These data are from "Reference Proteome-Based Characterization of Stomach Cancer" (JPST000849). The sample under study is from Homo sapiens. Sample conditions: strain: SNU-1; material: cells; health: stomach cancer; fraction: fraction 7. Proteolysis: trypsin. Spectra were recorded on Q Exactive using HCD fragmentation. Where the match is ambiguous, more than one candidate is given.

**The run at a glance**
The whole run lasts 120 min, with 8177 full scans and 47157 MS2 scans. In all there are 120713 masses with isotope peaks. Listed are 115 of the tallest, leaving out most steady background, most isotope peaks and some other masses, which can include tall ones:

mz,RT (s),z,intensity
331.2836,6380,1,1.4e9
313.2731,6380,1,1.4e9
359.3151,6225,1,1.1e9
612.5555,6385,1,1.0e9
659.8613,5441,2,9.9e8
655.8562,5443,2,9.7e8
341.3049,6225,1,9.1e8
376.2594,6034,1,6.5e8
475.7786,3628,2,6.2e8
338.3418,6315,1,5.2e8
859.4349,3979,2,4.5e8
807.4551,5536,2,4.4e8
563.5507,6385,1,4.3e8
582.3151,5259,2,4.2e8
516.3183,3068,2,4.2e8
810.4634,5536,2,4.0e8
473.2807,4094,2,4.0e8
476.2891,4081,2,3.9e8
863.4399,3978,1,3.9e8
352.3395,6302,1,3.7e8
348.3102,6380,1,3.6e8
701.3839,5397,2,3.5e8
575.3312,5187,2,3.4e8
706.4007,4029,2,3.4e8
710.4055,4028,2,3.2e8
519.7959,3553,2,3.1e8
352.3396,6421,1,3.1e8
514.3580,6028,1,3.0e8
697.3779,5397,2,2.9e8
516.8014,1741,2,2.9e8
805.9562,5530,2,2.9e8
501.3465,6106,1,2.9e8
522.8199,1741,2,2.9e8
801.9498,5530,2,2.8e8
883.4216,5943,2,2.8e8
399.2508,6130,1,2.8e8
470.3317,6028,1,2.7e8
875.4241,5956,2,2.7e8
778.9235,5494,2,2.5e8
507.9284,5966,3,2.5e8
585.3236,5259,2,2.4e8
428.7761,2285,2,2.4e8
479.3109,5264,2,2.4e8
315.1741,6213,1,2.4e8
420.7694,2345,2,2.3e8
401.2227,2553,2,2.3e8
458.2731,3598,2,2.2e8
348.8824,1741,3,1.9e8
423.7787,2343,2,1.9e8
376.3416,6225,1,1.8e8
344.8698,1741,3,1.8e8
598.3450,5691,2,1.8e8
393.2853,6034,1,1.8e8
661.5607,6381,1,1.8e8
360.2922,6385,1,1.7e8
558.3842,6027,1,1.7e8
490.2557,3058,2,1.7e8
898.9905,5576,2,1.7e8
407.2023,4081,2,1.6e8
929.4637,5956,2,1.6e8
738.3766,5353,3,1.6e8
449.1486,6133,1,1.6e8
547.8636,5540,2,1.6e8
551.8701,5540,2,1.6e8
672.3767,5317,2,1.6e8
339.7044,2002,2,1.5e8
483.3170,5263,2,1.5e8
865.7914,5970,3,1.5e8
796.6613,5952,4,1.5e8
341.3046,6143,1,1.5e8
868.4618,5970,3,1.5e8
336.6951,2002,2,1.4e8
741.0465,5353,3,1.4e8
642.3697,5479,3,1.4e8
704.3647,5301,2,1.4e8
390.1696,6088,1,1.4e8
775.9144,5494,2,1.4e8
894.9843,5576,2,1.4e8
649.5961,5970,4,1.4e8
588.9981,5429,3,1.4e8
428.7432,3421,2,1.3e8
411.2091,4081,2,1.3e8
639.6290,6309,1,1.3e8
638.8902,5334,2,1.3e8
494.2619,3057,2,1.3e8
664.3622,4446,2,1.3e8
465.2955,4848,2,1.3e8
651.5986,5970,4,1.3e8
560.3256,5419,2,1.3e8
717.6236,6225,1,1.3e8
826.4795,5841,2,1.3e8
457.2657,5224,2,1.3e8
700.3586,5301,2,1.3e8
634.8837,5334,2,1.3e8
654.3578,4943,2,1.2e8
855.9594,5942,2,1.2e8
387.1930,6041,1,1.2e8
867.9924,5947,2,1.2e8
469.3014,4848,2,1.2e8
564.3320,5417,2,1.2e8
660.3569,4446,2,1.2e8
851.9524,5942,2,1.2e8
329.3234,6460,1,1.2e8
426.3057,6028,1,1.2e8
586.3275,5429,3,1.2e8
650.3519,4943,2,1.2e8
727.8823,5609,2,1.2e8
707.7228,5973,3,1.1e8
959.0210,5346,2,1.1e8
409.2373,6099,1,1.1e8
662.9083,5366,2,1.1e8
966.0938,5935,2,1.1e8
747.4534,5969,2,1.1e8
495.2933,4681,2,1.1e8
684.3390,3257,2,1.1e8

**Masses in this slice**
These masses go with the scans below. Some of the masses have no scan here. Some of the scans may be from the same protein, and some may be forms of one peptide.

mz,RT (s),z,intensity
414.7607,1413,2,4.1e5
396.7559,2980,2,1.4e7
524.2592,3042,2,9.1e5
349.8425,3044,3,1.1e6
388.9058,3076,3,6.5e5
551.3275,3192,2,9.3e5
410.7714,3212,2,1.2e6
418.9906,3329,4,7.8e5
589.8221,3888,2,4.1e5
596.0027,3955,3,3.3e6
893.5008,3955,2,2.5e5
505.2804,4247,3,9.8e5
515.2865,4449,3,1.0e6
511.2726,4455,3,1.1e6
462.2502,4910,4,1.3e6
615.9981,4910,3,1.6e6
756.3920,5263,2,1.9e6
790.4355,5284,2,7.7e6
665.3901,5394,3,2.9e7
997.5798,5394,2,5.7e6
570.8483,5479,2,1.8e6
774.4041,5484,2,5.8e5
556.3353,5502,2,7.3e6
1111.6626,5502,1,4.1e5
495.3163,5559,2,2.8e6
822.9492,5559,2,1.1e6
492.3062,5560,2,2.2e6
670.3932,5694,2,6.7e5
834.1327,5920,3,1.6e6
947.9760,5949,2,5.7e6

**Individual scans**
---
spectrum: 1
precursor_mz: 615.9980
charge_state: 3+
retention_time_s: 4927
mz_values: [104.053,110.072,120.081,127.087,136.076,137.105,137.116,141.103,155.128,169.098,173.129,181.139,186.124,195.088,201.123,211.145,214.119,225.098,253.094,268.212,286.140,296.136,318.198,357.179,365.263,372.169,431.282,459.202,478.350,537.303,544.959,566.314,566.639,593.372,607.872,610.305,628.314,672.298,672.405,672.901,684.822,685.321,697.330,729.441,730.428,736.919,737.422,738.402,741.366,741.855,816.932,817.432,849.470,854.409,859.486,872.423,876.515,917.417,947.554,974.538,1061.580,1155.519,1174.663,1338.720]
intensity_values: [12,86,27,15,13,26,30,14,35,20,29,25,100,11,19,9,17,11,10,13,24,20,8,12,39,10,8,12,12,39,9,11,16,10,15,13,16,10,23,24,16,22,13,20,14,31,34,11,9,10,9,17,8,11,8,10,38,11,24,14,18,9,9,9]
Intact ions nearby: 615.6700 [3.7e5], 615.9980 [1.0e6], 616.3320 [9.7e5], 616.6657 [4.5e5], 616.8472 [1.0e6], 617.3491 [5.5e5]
Peak identities: 110.072 H immonium, 120.081 F immonium, 136.076 Y immonium, 137.116 y(1)-H2O, 155.128 y(1), 186.124 a(2), 214.119 b(2), 268.212 y(2), 296.136 int TGH, 365.263 y(3), 478.350 y(4), 544.959 y(14)+++, 593.372 y(5), 672.298 b(6), 684.822 b(12)++, 685.321 b(12)++ isotope, 730.428 y(6), 741.366 b(13)++, 816.932 y(14)++, 817.432 y(14)++ isotope, 854.409 b(8)-H2O, 859.486 y(7)-H2O, 872.423 b(8), 974.538 y(8), 1061.580 y(9), 1174.663 y(10)
Peptide candidates: {"NVTGHYISPFHDIPLK(+8)": "99%"}
Protein: Inorganic pyrophosphatase 2, mitochondrial (PPA2, Q9H2U2)

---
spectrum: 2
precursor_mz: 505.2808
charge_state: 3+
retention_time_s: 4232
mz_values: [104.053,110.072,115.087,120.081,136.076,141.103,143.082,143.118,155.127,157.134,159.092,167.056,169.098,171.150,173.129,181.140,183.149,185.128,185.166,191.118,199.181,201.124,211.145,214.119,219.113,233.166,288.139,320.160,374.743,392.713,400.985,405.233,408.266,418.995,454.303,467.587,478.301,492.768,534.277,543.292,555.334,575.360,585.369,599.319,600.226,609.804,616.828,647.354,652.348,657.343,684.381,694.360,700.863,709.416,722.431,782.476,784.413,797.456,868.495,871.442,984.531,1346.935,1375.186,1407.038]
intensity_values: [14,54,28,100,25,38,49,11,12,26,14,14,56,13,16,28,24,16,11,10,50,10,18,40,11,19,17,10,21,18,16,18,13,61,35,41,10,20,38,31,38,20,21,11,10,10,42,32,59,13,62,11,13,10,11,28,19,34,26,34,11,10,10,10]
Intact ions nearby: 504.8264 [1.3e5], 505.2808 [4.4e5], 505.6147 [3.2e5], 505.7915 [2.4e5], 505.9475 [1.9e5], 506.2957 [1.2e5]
Peak identities: 110.072 H immonium, 120.081 F immonium, 181.140 y(1), 183.149 a(2), 211.145 b(2), 320.160 int AFT, 392.713 y(6)++, 405.233 y(3), 467.587 y(12)+++, 492.768 y(8)++, 534.277 y(4), 543.292 y(9)++, 616.828 y(10)++, 647.354 y(5), 652.348 y(11)++, 700.863 y(12)++, 784.413 y(6), 871.442 y(7), 984.531 y(8)
Peptide candidates: {"LPAFTLSHLESHR(+6)": "99%"}
Protein: BOS complex subunit NCLN (NCLN, Q969V3)

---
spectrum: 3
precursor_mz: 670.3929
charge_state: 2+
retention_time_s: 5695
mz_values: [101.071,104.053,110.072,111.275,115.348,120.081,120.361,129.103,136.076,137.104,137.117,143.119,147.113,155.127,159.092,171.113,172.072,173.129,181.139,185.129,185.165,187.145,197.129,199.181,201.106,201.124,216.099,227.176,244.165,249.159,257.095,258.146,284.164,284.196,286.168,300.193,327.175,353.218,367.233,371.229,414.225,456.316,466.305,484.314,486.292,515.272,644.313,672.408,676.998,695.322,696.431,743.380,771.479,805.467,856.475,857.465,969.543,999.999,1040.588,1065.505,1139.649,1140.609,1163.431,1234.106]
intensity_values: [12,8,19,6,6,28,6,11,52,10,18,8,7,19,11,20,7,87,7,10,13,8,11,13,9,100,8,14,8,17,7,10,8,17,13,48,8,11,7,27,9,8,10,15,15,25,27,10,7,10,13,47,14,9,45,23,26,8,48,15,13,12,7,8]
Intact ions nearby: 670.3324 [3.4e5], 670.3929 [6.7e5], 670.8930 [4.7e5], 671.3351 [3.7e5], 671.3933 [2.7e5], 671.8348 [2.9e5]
Peak identities: 101.071 Q immonium, 104.053 M immonium, 137.117 y(1)-H2O, 143.119 int VA-CO, 155.127 y(1), 171.113 int VA, 173.129 a(2), 185.129 int AL, 199.181 int LL-CO, 201.124 b(2), 227.176 int LL, 284.196 int LVA, 286.168 y(2), 300.193 b(3), 353.218 b(4)-H2O, 371.229 b(4), 414.225 y(3), 456.316 a(5), 466.305 b(5)-H2O, 484.314 b(5), 515.272 y(4), 644.313 y(5), 743.380 y(6), 856.475 y(7), 969.543 y(8), 1040.588 y(9), 1139.649 y(10)
Peptide candidates: {"SLVALLVETQMK(+8)": "99%"}
Protein: SWI/SNF complex subunit SMARCC1 (SMARCC1, Q92922) (or a close relative)

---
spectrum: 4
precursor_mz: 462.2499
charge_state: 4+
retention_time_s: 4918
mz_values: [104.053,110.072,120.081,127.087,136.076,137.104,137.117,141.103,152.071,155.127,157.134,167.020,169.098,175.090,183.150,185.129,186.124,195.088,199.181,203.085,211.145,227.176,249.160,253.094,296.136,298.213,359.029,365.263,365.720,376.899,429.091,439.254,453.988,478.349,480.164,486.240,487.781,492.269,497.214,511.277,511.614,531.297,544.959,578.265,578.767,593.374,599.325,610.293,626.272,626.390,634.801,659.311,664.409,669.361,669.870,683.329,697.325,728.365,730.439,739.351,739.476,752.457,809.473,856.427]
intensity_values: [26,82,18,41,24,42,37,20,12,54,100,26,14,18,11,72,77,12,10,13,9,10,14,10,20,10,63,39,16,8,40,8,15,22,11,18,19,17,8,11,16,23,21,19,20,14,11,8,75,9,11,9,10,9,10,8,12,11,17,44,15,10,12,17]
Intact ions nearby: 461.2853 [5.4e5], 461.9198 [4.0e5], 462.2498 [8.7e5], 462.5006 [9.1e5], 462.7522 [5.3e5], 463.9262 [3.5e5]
Same neutral mass as scan 1, in a different charge state and at about the same time. Shared peaks include scan 1's y(1), y(3), y(4), y(5), y(6) and y(14)+++.
Peak identities: 110.072 H immonium, 120.081 F immonium, 136.076 Y immonium, 137.117 y(1)-H2O, 155.127 y(1), 186.124 a(2), 296.136 int TGH, 365.263 y(3), 365.720 y(6)++, 439.254 y(7)++, 478.349 y(4), 487.781 y(8)++, 492.269 y(12)+++, 497.214 int PFHD, 511.277 y(13)+++, 511.614 y(13)+++ isotope, 531.297 y(9)++, 544.959 y(14)+++, 593.374 y(5), 730.439 y(6)
Peptide candidates: {"NVTGHYISPFHDIPLK(+8)": "99%"}
Protein: Inorganic pyrophosphatase 2, mitochondrial (PPA2, Q9H2U2)

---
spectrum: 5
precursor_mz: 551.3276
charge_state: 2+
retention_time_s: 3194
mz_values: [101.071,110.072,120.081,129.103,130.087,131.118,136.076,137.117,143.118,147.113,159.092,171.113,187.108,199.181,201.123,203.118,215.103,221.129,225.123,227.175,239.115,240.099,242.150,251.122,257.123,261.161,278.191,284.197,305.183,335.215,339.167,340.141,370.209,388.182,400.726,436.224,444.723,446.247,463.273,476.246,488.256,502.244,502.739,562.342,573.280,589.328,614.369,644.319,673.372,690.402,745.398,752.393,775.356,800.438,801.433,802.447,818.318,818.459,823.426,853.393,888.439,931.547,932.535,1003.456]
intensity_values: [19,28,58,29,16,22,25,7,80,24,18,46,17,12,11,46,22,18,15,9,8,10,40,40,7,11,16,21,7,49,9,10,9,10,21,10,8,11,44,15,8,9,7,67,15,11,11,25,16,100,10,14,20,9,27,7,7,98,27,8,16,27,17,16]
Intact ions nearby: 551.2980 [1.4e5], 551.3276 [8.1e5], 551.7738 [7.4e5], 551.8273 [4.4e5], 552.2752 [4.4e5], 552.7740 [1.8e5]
Peak identities: 101.071 Q immonium, 143.118 a(2), 171.113 b(2), 199.181 int LL-CO, 227.175 int LL, 242.150 int LQ, 257.123 int QQ, 261.161 y(2)-NH3, 278.191 y(2), 284.197 b(3), 335.215 y(3), 370.209 int LQQ, 446.247 y(4)-NH3, 463.273 y(4), 562.342 y(5), 673.372 y(6)-NH3, 690.402 y(6), 801.433 y(7)-NH3, 818.459 y(7), 931.547 y(8)
Peptide candidates: {"GLLQQVQGPR(+6)": "99%"}
Protein: Transmembrane protein 214 (TMEM214, Q6NUQ4)

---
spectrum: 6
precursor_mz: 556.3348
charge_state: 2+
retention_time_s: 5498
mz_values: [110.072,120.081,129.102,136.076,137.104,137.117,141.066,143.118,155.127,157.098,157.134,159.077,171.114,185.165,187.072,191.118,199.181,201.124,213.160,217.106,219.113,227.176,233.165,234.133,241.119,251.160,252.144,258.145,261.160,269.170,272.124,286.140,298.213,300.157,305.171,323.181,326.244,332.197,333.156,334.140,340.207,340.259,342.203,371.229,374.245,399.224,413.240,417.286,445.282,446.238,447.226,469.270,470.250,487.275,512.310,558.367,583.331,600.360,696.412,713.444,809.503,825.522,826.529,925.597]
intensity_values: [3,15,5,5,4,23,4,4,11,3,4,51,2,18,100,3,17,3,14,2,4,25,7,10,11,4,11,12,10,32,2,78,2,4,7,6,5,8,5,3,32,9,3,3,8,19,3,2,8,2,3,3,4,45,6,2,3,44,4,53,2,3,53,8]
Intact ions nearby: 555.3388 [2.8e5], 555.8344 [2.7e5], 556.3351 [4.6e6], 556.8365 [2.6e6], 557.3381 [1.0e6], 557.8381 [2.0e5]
Peak identities: 120.081 F immonium, 137.117 y(1)-H2O, 143.118 int AV-CO, 155.127 y(1), 159.077 a(2), 171.114 int AV, 185.165 int VL-CO, 187.072 b(2), 191.118 int FA-CO, 199.181 int LL-CO, 213.160 int VL, 219.113 int FA, 227.176 int LL, 233.165 int LF-CO, 251.160 y(2)-H2O, 252.144 y(2)-NH3, 258.145 a(3), 261.160 int LF, 269.170 y(2), 286.140 b(3), 323.181 y(3)-NH3, 326.244 int VLL, 332.197 int LFA, 333.156 int FAN, 340.207 y(3), 340.259 int LLL, 371.229 a(4), 374.245 int LLF, 399.224 b(4), 445.282 int LLFA, 446.238 int LFAN, 470.250 y(4)-NH3, 487.275 y(4), 512.310 b(5), 583.331 y(5)-NH3, 600.360 y(5), 696.412 y(6)-NH3, 713.444 y(6), 809.503 y(7)-NH3, 826.529 y(7), 925.597 y(8)
Peptide candidates: {"DAVLLLFANK(+8)": "99%"}
Protein: ADP-ribosylation factor 4 (ARF4, P18085)

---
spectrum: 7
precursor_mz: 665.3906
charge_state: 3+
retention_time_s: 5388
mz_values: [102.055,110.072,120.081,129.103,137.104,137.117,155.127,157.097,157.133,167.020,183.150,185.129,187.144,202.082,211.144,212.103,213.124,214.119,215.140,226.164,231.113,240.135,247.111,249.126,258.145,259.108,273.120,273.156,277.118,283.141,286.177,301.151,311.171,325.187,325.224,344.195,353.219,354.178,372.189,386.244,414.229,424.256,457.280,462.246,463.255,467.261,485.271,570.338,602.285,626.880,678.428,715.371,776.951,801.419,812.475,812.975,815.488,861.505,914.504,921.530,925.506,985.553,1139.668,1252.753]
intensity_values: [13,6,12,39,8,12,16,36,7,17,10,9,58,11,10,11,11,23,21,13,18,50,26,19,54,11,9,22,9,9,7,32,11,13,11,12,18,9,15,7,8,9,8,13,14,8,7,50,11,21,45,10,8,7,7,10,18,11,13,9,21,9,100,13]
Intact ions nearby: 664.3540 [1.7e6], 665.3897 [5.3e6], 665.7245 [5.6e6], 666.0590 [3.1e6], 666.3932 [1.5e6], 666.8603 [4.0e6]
Peak identities: 102.055 E immonium, 110.072 H immonium, 129.103 a(2), 137.117 y(1)-H2O, 155.127 y(1), 157.097 b(2), 157.133 int IA-CO, 183.150 int LP-CO, 185.129 int IA, 187.144 int TI-CO, 202.082 int SGG, 211.144 int LP, 212.103 int PN, 214.119 int GGV, 215.140 int TI, 226.164 y(2), 240.135 b(3)-H2O, 258.145 b(3), 273.120 int ASGG, 286.177 int TIA, 301.151 int SGGV, 325.187 int LPN, 353.219 b(4)-H2O, 424.256 b(5)-H2O, 462.246 int PNIH, 570.338 y(10)++, 626.880 y(11)++, 678.428 y(6), 776.951 y(15)++, 812.475 y(16)++, 812.975 y(16)++ isotope, 815.488 y(7), 1139.668 y(10), 1252.753 y(11)
Peptide candidates: {"GVTIASGGVLPNIHPELLAK(+8)": "99%"}
Protein: Core histone macro-H2A.1 (MACROH2A1, O75367)

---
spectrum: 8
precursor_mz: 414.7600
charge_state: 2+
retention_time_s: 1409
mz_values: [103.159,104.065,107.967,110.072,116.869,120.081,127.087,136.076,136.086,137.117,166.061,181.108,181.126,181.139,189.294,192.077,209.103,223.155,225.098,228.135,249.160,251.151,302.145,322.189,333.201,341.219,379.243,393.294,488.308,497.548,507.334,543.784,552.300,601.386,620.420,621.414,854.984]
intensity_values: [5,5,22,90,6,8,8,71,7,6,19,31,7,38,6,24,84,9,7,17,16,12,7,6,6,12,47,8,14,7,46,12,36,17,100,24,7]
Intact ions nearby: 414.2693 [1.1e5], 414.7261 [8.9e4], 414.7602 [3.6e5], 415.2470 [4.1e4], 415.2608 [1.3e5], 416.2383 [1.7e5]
Peak identities: 110.072 H immonium, 181.108 a(2), 181.139 y(1), 209.103 b(2), 223.155 int HI-CO, 228.135 int IN, 251.151 int HI, 322.189 b(3), 341.219 int INL, 379.243 y(6)++, 393.294 y(3), 507.334 y(4), 620.420 y(5)
Peptide candidates: {"AHINLVR(+6)": "99%"}
Protein: RRP12-like protein (RRP12, Q5JTH9)

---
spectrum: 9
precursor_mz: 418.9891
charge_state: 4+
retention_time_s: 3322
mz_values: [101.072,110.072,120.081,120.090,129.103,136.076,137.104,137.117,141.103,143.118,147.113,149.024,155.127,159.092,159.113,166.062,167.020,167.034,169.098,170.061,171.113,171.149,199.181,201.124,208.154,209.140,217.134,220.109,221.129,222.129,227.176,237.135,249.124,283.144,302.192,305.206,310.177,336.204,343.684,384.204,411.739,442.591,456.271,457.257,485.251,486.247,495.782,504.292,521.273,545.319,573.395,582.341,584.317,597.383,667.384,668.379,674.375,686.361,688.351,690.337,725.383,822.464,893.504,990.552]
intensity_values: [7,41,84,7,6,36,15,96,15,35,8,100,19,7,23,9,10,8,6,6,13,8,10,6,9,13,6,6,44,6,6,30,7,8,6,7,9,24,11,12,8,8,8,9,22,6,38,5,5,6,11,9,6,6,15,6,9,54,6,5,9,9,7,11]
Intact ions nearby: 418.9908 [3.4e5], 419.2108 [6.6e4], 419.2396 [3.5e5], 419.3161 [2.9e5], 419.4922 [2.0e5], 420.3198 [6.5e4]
Peak identities: 110.072 H immonium, 120.081 F immonium, 137.117 y(1)-H2O, 155.127 y(1), 221.129 a(2), 249.124 b(2), 302.192 y(2), 305.206 int PAK(+8), 336.204 int VHV, 343.684 y(6)++, 384.204 int FVH, 411.739 y(7)++, 442.591 y(12)+++, 457.257 a(4), 485.251 b(4), 495.782 y(9)++, 545.319 y(10)++, 584.317 b(5), 686.361 y(6), 822.464 y(7), 893.504 y(8), 990.552 y(9)
Peptide candidates: {"TFVHVVPAK(+8)PEGTFK(+8)": "99%"}
Protein: Large ribosomal subunit protein bL27m (MRPL27, Q9P0M9)

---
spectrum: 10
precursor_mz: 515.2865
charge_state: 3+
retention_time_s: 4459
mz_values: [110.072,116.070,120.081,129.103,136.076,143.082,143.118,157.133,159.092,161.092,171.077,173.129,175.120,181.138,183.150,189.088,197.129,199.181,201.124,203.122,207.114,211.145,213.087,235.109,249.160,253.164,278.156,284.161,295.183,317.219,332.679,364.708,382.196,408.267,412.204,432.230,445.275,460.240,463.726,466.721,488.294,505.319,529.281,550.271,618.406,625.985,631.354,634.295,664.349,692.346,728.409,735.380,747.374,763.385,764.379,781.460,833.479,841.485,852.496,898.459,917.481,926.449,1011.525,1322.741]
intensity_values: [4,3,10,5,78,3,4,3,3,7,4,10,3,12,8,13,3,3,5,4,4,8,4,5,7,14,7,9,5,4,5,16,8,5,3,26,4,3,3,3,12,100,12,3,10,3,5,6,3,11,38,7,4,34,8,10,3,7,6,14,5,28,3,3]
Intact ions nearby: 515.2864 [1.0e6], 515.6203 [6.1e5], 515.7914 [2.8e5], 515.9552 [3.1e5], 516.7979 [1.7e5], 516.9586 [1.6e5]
Peak identities: 136.076 Y immonium, 181.138 y(1), 183.150 int IP-CO, 203.122 b(2)-NH3, 207.114 int YA-CO, 211.145 int IP, 213.087 int PD, 235.109 int YA, 253.164 y(4)++, 278.156 y(2)-NH3, 295.183 y(2), 382.196 b(7)++, 408.267 y(3), 432.230 b(4), 463.726 b(8)++, 488.294 y(4)-NH3, 505.319 y(4), 529.281 b(5), 618.406 y(5), 664.349 a(6), 692.346 b(6), 763.385 b(7), 781.460 y(6), 852.496 y(7), 926.449 b(8)
Peptide candidates: {"GR(+6)PDPYAYIPLNR(+6)": "99%"}
Protein: RRP12-like protein (RRP12, Q5JTH9)

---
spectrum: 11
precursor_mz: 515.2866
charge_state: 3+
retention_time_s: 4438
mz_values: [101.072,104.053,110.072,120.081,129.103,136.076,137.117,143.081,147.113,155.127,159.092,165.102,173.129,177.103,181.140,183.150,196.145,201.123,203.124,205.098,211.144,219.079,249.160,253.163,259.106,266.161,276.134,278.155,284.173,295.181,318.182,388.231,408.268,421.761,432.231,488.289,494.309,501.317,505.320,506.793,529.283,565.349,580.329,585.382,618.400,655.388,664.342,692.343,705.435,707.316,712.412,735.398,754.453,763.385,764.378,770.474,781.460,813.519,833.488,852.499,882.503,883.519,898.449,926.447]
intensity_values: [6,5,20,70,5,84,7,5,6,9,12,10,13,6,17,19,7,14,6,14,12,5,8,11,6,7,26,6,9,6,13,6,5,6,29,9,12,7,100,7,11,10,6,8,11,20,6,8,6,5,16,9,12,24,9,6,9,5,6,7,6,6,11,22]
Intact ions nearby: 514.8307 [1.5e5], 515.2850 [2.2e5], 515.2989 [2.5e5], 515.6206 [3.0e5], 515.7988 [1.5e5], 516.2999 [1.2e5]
The same precursor as scan 10 and at about the same time. Shared peaks include scan 10's y(1), y(2), y(3), y(4), y(4)++, y(5), y(6) and y(7).
Peak identities: 136.076 Y immonium, 181.140 y(1), 183.150 int IP-CO, 203.124 b(2)-NH3, 211.144 int IP, 253.163 y(4)++, 278.155 y(2)-NH3, 295.181 y(2), 408.268 y(3), 432.231 b(4), 488.289 y(4)-NH3, 505.320 y(4), 529.283 b(5), 618.400 y(5), 692.343 b(6), 735.398 y(12)-NH3++, 763.385 b(7), 781.460 y(6), 852.499 y(7), 898.449 a(8), 926.447 b(8)
Peptide candidates: {"GR(+6)PDPYAYIPLNR(+6)": "99%"}
Protein: RRP12-like protein (RRP12, Q5JTH9)

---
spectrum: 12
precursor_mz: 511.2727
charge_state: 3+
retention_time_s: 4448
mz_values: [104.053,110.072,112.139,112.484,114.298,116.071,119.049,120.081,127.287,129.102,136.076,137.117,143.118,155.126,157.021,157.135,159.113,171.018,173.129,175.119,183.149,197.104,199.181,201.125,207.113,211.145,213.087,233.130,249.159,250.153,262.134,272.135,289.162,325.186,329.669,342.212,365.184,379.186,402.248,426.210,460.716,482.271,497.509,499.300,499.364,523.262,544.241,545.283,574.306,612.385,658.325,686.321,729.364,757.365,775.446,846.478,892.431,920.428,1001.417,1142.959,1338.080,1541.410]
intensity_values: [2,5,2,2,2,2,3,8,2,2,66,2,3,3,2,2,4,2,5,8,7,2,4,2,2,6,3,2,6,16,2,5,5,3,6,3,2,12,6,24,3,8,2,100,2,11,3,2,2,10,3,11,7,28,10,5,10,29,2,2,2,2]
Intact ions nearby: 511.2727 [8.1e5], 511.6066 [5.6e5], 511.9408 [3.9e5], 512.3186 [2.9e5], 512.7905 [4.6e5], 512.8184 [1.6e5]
Peak identities: 136.076 Y immonium, 175.119 y(1), 183.149 int IP-CO, 197.104 b(2)-NH3, 211.145 int IP, 213.087 int PD, 250.153 y(4)++, 262.134 b(5)++, 272.135 y(2)-NH3, 289.162 y(2), 325.186 int PLN, 379.186 b(7)++, 402.248 y(3), 426.210 b(4), 460.716 b(8)++, 482.271 y(4)-NH3, 499.300 y(4), 523.262 b(5), 544.241 int PDPYA, 612.385 y(5), 686.321 b(6), 729.364 a(7), 757.365 b(7), 775.446 y(6), 846.478 y(7), 892.431 a(8), 920.428 b(8)
Peptide candidates: {"GRPDPYAYIPLNR": "99%"}
Protein: RRP12-like protein (RRP12, Q5JTH9)

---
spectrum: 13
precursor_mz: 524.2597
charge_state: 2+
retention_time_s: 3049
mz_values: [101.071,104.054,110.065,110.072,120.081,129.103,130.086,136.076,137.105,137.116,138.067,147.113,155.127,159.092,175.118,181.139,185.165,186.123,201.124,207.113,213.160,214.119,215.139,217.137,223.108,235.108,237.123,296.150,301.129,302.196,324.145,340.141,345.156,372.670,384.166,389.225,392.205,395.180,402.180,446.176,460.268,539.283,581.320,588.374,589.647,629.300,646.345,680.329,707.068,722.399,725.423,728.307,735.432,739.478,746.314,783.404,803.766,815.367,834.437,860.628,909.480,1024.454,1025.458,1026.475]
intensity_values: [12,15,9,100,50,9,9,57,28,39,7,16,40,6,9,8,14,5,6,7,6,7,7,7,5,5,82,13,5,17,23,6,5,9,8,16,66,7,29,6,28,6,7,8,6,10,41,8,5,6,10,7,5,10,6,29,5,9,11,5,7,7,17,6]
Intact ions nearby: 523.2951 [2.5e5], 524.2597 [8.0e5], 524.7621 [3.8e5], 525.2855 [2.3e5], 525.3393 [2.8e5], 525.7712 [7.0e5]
Peak identities: 110.072 H immonium, 120.081 F immonium, 136.076 Y immonium, 137.116 y(1)-H2O, 155.127 y(1), 159.092 W immonium, 207.113 int SF-CO, 235.108 int SF, 237.123 a(2), 296.150 int HW-CO, 301.129 int YH, 302.196 y(2), 324.145 int HW, 345.156 int WAS, 384.166 b(3)-H2O, 389.225 y(3), 392.205 y(6)++, 402.180 b(3), 460.268 y(4), 646.345 y(5), 783.404 y(6)
Peptide candidates: {"TYHWASFK(+8)": "99%"}
Protein: Phosphatidylserine synthase 1 (PTDSS1, P48651)

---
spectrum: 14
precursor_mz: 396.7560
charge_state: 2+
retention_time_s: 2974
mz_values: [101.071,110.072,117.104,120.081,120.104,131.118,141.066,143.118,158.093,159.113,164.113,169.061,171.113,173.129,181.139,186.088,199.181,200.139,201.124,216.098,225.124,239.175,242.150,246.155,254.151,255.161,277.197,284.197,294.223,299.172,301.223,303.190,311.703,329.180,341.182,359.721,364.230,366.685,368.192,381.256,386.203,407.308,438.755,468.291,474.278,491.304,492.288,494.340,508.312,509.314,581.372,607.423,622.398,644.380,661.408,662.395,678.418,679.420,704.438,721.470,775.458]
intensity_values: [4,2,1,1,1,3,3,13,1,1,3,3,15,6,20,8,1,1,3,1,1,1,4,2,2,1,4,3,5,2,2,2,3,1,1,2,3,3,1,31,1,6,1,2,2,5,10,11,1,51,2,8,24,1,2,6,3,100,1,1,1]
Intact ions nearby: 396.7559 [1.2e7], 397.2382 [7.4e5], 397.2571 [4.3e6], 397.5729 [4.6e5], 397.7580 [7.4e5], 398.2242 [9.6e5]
Peak identities: 101.071 Q immonium, 143.118 a(2), 164.113 y(1)-NH3, 171.113 b(2), 173.129 int SL-CO, 181.139 y(1), 201.124 int SL, 216.098 int QS, 242.150 int LQ, 246.155 y(4)-H2O++, 255.161 y(4)++, 277.197 y(2)-NH3, 284.197 b(3), 294.223 y(2), 299.172 int GLQ, 303.190 y(5)-NH3++, 311.703 y(5)++, 329.180 int LQS, 364.230 y(3)-NH3, 381.256 y(3), 386.203 int GLQS, 491.304 y(4)-H2O, 492.288 y(4)-NH3, 509.314 y(4), 622.398 y(5), 661.408 y(6)-H2O, 662.395 y(6)-NH3, 679.420 y(6)
Peptide candidates: {"LGLQSLR(+6)": "99%"}
Protein: ADP-ribosylation factor 4 (ARF4, P18085)

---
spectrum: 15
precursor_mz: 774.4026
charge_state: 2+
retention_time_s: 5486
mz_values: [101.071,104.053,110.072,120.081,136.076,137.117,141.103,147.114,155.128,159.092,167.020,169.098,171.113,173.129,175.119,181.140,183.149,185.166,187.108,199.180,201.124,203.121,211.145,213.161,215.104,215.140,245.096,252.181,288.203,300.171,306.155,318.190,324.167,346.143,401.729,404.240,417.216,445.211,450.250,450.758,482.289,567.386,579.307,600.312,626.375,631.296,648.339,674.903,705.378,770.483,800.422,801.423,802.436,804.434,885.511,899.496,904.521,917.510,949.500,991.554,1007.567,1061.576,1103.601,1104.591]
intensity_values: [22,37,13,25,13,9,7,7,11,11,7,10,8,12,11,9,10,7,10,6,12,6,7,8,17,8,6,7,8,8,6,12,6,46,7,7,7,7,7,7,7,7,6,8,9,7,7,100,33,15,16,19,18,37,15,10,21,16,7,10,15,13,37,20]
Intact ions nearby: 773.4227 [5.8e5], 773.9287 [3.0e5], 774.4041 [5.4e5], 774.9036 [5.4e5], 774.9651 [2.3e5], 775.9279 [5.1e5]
Peak identities: 104.053 M immonium, 136.076 Y immonium, 137.117 y(1)-H2O, 155.128 y(1), 159.092 W immonium, 187.108 a(2), 215.104 b(2), 318.190 y(2), 346.143 b(3), 417.216 a(4), 445.211 b(4), 450.250 y(9)-H2O++, 450.758 y(9)-NH3++, 631.296 b(5), 648.339 y(6), 705.378 y(7), 804.434 y(8), 899.496 y(9)-H2O, 917.510 y(9), 1103.601 y(10)
Peptide candidates: {"VDMVWIVGGSSVYK(+8)": "99%"}
Protein: Dihydrofolate reductase (DHFR, P00374)

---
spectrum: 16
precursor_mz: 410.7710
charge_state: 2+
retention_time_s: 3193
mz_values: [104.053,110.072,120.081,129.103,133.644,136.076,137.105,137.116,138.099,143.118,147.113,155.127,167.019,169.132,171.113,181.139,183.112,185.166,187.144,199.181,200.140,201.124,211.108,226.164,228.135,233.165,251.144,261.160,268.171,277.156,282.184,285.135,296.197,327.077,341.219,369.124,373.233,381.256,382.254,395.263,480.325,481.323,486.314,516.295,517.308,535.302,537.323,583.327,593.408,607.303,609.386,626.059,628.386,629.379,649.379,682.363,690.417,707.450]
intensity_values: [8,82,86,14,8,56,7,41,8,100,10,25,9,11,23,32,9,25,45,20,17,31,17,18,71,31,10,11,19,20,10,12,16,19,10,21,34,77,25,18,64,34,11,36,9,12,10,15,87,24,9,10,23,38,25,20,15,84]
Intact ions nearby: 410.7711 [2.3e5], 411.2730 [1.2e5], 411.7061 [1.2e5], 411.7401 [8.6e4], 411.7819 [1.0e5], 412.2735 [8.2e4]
Peak identities: 181.139 y(1), 200.140 a(2), 211.108 b(2)-NH3, 228.135 b(2), 251.144 y(2)-NH3, 268.171 y(2), 341.219 b(3), 381.256 y(3), 480.325 y(4), 593.408 y(5), 707.450 y(6)
Peptide candidates: {"INLVLSR(+6)": "99%"}
Protein: Dihydrofolate reductase (DHFR, P00374) (or a close relative)

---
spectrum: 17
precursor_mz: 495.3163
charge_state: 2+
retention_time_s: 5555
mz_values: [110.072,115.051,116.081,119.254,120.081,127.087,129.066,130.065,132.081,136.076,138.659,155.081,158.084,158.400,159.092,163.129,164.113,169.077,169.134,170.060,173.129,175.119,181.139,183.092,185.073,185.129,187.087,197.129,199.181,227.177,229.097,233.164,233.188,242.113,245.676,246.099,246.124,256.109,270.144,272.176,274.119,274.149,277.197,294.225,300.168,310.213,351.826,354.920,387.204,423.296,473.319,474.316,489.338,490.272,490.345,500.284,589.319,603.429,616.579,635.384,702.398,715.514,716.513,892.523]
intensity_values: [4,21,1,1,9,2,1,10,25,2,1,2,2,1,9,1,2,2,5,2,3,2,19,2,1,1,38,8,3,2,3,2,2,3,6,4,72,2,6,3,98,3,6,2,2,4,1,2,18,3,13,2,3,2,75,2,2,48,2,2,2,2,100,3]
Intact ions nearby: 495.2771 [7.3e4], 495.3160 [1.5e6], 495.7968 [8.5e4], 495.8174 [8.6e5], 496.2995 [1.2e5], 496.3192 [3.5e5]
Peak identities: 159.092 W immonium, 163.129 y(1)-H2O, 164.113 y(1)-NH3, 169.134 int PV-CO, 181.139 y(1), 197.129 int PV, 199.181 int LL-CO, 227.177 int LL, 245.676 y(4)++, 246.124 a(2), 256.109 b(2)-H2O, 272.176 int WL-CO, 274.119 b(2), 277.197 y(2)-NH3, 294.225 y(2), 300.168 int WL, 310.213 int LPV, 387.204 b(3), 423.296 int LLPV, 473.319 y(4)-NH3, 490.345 y(4), 500.284 b(4), 603.429 y(5), 716.513 y(6)
Peptide candidates: {"SWLLPVIR(+6)": "99%"}
Protein: RRP12-like protein (RRP12, Q5JTH9)

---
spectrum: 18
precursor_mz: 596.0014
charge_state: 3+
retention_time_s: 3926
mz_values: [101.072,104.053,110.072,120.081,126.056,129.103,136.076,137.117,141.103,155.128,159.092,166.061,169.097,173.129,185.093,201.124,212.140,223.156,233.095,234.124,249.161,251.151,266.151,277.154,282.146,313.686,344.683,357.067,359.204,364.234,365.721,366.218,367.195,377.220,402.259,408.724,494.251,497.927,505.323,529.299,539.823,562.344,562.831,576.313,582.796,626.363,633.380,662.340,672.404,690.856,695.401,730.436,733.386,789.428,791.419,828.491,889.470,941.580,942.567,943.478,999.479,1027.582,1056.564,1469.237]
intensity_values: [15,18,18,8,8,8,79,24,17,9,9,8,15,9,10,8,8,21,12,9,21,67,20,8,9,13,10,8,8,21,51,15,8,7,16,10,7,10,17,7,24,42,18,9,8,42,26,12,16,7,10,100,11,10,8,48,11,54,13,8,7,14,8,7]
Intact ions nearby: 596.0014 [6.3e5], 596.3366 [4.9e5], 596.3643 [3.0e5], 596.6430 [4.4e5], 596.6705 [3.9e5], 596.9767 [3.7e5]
Peak identities: 104.053 M immonium, 137.117 y(1)-H2O, 155.128 y(1), 233.095 a(2), 266.151 int PPA, 282.146 int PPS, 365.721 y(8)++, 402.259 int K(+8)PPA, 494.251 b(4), 505.323 y(5), 562.344 y(6), 562.831 y(12)++, 633.380 y(7), 662.340 b(6), 695.401 y(15)++, 730.436 y(8), 943.478 b(9), 1056.564 b(10)
Peptide candidates: {"MEK(+8)PPAPPSLPAGPPGVK(+8)": "99%"}
Protein: Splicing factor 3A subunit 2 (SF3A2, Q15428)

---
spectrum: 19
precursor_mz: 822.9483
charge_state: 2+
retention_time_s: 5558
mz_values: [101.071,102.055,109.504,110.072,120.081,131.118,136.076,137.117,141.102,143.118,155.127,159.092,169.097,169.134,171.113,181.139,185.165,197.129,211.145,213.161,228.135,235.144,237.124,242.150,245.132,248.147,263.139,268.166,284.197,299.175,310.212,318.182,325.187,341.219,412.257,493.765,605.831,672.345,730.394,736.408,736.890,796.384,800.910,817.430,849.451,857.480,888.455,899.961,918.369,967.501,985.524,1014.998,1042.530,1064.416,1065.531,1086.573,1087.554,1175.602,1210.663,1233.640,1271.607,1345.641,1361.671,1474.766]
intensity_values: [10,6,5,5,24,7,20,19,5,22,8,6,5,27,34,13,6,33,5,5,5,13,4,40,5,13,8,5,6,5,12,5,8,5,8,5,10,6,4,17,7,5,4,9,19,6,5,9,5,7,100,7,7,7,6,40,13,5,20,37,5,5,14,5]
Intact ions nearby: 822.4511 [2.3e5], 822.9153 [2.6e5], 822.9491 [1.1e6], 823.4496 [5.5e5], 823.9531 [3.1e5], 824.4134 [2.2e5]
Peak identities: 101.071 Q immonium, 120.081 F immonium, 136.076 Y immonium, 141.102 int PA-CO, 143.118 a(2), 159.092 W immonium, 169.097 int PA, 171.113 b(2), 181.139 y(1), 185.165 int VL-CO, 213.161 int VL, 235.144 int YV-CO, 242.150 int LQ, 263.139 int YV, 284.197 b(3), 341.219 int VLQ, 412.257 b(4), 672.345 y(11)-H2O++, 730.394 y(5), 817.430 y(6), 888.455 y(7), 967.501 y(8)-H2O, 985.524 y(8), 1086.573 y(9), 1233.640 y(10), 1361.671 y(11), 1474.766 y(12)
Peptide candidates: {"AVLQFTPASWTYVR(+6)": "99%"}
Protein: Phosphatidylserine synthase 1 (PTDSS1, P48651)

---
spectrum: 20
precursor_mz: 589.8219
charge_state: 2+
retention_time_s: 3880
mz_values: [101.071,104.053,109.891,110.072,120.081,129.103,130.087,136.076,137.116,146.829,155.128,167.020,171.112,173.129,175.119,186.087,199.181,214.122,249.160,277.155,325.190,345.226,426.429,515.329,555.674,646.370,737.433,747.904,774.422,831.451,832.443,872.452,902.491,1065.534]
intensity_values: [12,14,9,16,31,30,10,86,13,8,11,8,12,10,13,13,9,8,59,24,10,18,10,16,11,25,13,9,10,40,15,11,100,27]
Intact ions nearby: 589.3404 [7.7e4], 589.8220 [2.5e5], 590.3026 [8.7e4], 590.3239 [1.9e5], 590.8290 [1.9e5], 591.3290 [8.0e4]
Peak identities: 101.071 Q immonium, 104.053 M immonium, 136.076 Y immonium, 171.112 int AV, 175.119 y(1), 186.087 int GQ, 249.160 a(2), 277.155 b(2), 345.226 y(3), 515.329 y(5), 646.370 y(6), 774.422 y(7), 831.451 y(8), 902.491 y(9)
Peptide candidates: {"IYAGQMAVLGR": "99%"}
Protein: NADPH-dependent 3-demethoxyubiquinone 3-hydroxylase, mitochondrial (COQ7, Q99807)

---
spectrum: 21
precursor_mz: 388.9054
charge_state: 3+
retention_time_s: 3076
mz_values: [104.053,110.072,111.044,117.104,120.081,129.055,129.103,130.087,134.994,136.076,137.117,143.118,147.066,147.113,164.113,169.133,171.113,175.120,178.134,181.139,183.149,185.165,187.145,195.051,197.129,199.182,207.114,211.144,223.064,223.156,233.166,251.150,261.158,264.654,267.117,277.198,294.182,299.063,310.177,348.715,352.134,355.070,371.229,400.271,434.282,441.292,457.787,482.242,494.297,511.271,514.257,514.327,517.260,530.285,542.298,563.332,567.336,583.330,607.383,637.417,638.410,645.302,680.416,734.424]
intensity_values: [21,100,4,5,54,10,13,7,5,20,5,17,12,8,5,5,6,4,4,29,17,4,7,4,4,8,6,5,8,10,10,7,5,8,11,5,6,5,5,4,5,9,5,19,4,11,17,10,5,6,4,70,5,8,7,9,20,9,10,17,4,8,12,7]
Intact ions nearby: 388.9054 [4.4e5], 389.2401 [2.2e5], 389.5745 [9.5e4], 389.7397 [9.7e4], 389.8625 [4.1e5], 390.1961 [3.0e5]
Peak identities: 110.072 H immonium, 120.081 F immonium, 164.113 y(1)-NH3, 169.133 int PV-CO, 181.139 y(1), 197.129 int PV, 223.156 a(2), 233.166 int FL-CO, 251.150 b(2), 261.158 int FL, 264.654 b(4)++, 277.198 y(2)-NH3, 400.271 y(6)++, 441.292 y(3), 457.787 y(7)++, 511.271 b(4)-NH3, 514.327 y(8)++, 637.417 y(5)
Peptide candidates: {"HLDR(+6)PVFLR(+6)": "99%"}
Protein: Parafibromin (CDC73, Q6P1J9)

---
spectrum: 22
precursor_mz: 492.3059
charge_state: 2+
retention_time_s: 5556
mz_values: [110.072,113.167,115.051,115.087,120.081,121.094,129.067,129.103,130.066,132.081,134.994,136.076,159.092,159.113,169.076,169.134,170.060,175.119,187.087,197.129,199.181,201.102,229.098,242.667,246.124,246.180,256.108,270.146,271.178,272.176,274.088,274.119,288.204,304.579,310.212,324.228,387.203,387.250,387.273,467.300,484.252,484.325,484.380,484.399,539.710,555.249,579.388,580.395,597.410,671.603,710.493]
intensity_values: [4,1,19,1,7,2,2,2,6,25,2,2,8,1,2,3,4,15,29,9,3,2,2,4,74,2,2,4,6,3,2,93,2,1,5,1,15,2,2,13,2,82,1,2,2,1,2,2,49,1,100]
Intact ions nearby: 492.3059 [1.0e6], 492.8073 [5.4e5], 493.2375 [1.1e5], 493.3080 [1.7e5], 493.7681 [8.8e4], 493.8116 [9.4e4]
Compared with scan 17, the neutral mass is about 6.02 Da lighter. Shared peaks include scan 17's b(2) and b(3). Moved by the same mass, divided by the ion's charge: scan 17's y(1) to 175.119, y(2) to 288.204, y(4) to 484.325, y(4)++ to 242.667, y(5) to 597.410.
Peak identities: 159.092 W immonium, 169.134 int PV-CO, 175.119 y(1), 197.129 int PV, 242.667 y(4)++, 246.124 a(2), 256.108 b(2)-H2O, 271.178 y(2)-NH3, 274.119 b(2), 288.204 y(2), 310.212 int LPV, 324.228 int LLP, 387.203 b(3), 387.273 y(3), 467.300 y(4)-NH3, 484.325 y(4), 597.410 y(5), 710.493 y(6)
Peptide candidates: {"SWLLPVIR": "99%"}
Protein: RRP12-like protein (RRP12, Q5JTH9)

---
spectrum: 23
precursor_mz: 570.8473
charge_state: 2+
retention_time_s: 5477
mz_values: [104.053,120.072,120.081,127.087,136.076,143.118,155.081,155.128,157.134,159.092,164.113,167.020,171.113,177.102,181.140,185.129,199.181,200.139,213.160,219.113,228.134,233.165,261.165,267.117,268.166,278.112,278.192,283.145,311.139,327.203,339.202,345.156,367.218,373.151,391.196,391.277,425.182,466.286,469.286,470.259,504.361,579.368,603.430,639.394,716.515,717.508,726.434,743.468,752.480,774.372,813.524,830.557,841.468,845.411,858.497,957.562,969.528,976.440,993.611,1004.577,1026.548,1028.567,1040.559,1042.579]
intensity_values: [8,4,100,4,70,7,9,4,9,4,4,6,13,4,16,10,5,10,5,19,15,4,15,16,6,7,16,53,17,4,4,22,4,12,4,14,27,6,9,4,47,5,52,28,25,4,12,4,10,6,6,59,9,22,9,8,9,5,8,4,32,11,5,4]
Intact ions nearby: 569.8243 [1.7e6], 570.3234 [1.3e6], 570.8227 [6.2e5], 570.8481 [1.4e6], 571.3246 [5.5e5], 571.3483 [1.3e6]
Peak identities: 120.081 F immonium, 136.076 Y immonium, 164.113 y(1)-NH3, 181.140 y(1), 200.139 int NL-CO, 213.160 int LV, 228.134 int NL, 261.165 y(2)-NH3, 278.112 int YN, 278.192 y(2), 283.145 a(2), 311.139 b(2), 327.203 int NLV, 391.196 int YNL, 391.277 y(3), 425.182 b(3), 504.361 y(4), 603.430 y(5), 716.515 y(6), 813.524 y(7)-NH3, 830.557 y(7), 993.611 y(8)
Peptide candidates: {"FYNLVLLPR(+6)": "99%"}
Protein: Bystin (BYSL, Q13895)

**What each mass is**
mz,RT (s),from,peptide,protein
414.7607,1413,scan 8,AHINLVR(+6),RRP12
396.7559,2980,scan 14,LGLQSLR(+6),ARF4
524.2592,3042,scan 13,TYHWASFK(+8),PTDSS1
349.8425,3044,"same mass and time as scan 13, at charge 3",TYHWASFK(+8),PTDSS1
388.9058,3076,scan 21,HLDR(+6)PVFLR(+6),CDC73
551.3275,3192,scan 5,GLLQQVQGPR(+6),TMEM214
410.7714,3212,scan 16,INLVLSR(+6),DHFR (or a close relative)
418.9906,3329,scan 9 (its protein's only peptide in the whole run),TFVHVVPAK(+8)PEGTFK(+8),MRPL27 (rests on one peptide)
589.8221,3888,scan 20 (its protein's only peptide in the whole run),IYAGQMAVLGR,COQ7 (rests on one peptide)
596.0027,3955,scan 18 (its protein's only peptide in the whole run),MEK(+8)PPAPPSLPAGPPGVK(+8),SF3A2 (rests on one peptide)
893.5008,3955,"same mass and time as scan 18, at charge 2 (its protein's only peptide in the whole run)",MEK(+8)PPAPPSLPAGPPGVK(+8),SF3A2 (rests on one peptide)
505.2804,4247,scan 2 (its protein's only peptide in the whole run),LPAFTLSHLESHR(+6),NCLN (rests on one peptide)
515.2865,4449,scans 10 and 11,GR(+6)PDPYAYIPLNR(+6),RRP12
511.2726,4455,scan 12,GRPDPYAYIPLNR,RRP12
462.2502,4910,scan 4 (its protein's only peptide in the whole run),NVTGHYISPFHDIPLK(+8),PPA2 (rests on one peptide)
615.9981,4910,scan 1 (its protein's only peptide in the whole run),NVTGHYISPFHDIPLK(+8),PPA2 (rests on one peptide)
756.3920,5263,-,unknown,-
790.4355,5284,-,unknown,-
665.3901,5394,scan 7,GVTIASGGVLPNIHPELLAK(+8),MACROH2A1
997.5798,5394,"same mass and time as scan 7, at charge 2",GVTIASGGVLPNIHPELLAK(+8),MACROH2A1
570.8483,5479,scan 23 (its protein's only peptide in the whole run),FYNLVLLPR(+6),BYSL (rests on one peptide)
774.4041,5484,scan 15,VDMVWIVGGSSVYK(+8),DHFR
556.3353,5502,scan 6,DAVLLLFANK(+8),ARF4
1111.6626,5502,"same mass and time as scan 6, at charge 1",DAVLLLFANK(+8),ARF4
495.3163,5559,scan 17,SWLLPVIR(+6),RRP12
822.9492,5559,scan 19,AVLQFTPASWTYVR(+6),PTDSS1
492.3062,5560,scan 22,SWLLPVIR,RRP12
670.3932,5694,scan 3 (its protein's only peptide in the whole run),SLVALLVETQMK(+8),SMARCC1 (or a close relative) (rests on one peptide)
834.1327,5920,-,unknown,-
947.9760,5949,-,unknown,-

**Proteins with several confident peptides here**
- Scans 6 and 14: 2 peptides of ADP-ribosylation factor 4 (ARF4, P18085). These scans cover residues 118-127 and 143-149 of its 180 residues.
- Scans 8, 10, 11, 12, 17 and 22: 3 peptides of RRP12-like protein (RRP12, Q5JTH9). These scans cover residues 397-403, 567-574 and 1246-1258 of its 1297 residues.
- Scans 13 and 19: 2 peptides of Phosphatidylserine synthase 1 (PTDSS1, P48651). These scans cover residues 244-251 and 263-276 of its 473 residues.
- Scans 15 and 16: 2 peptides of Dihydrofolate reductase (DHFR, P00374). These scans cover residues 72-78 and 110-123 of its 187 residues. 1 of the peptides could also come from a close relative.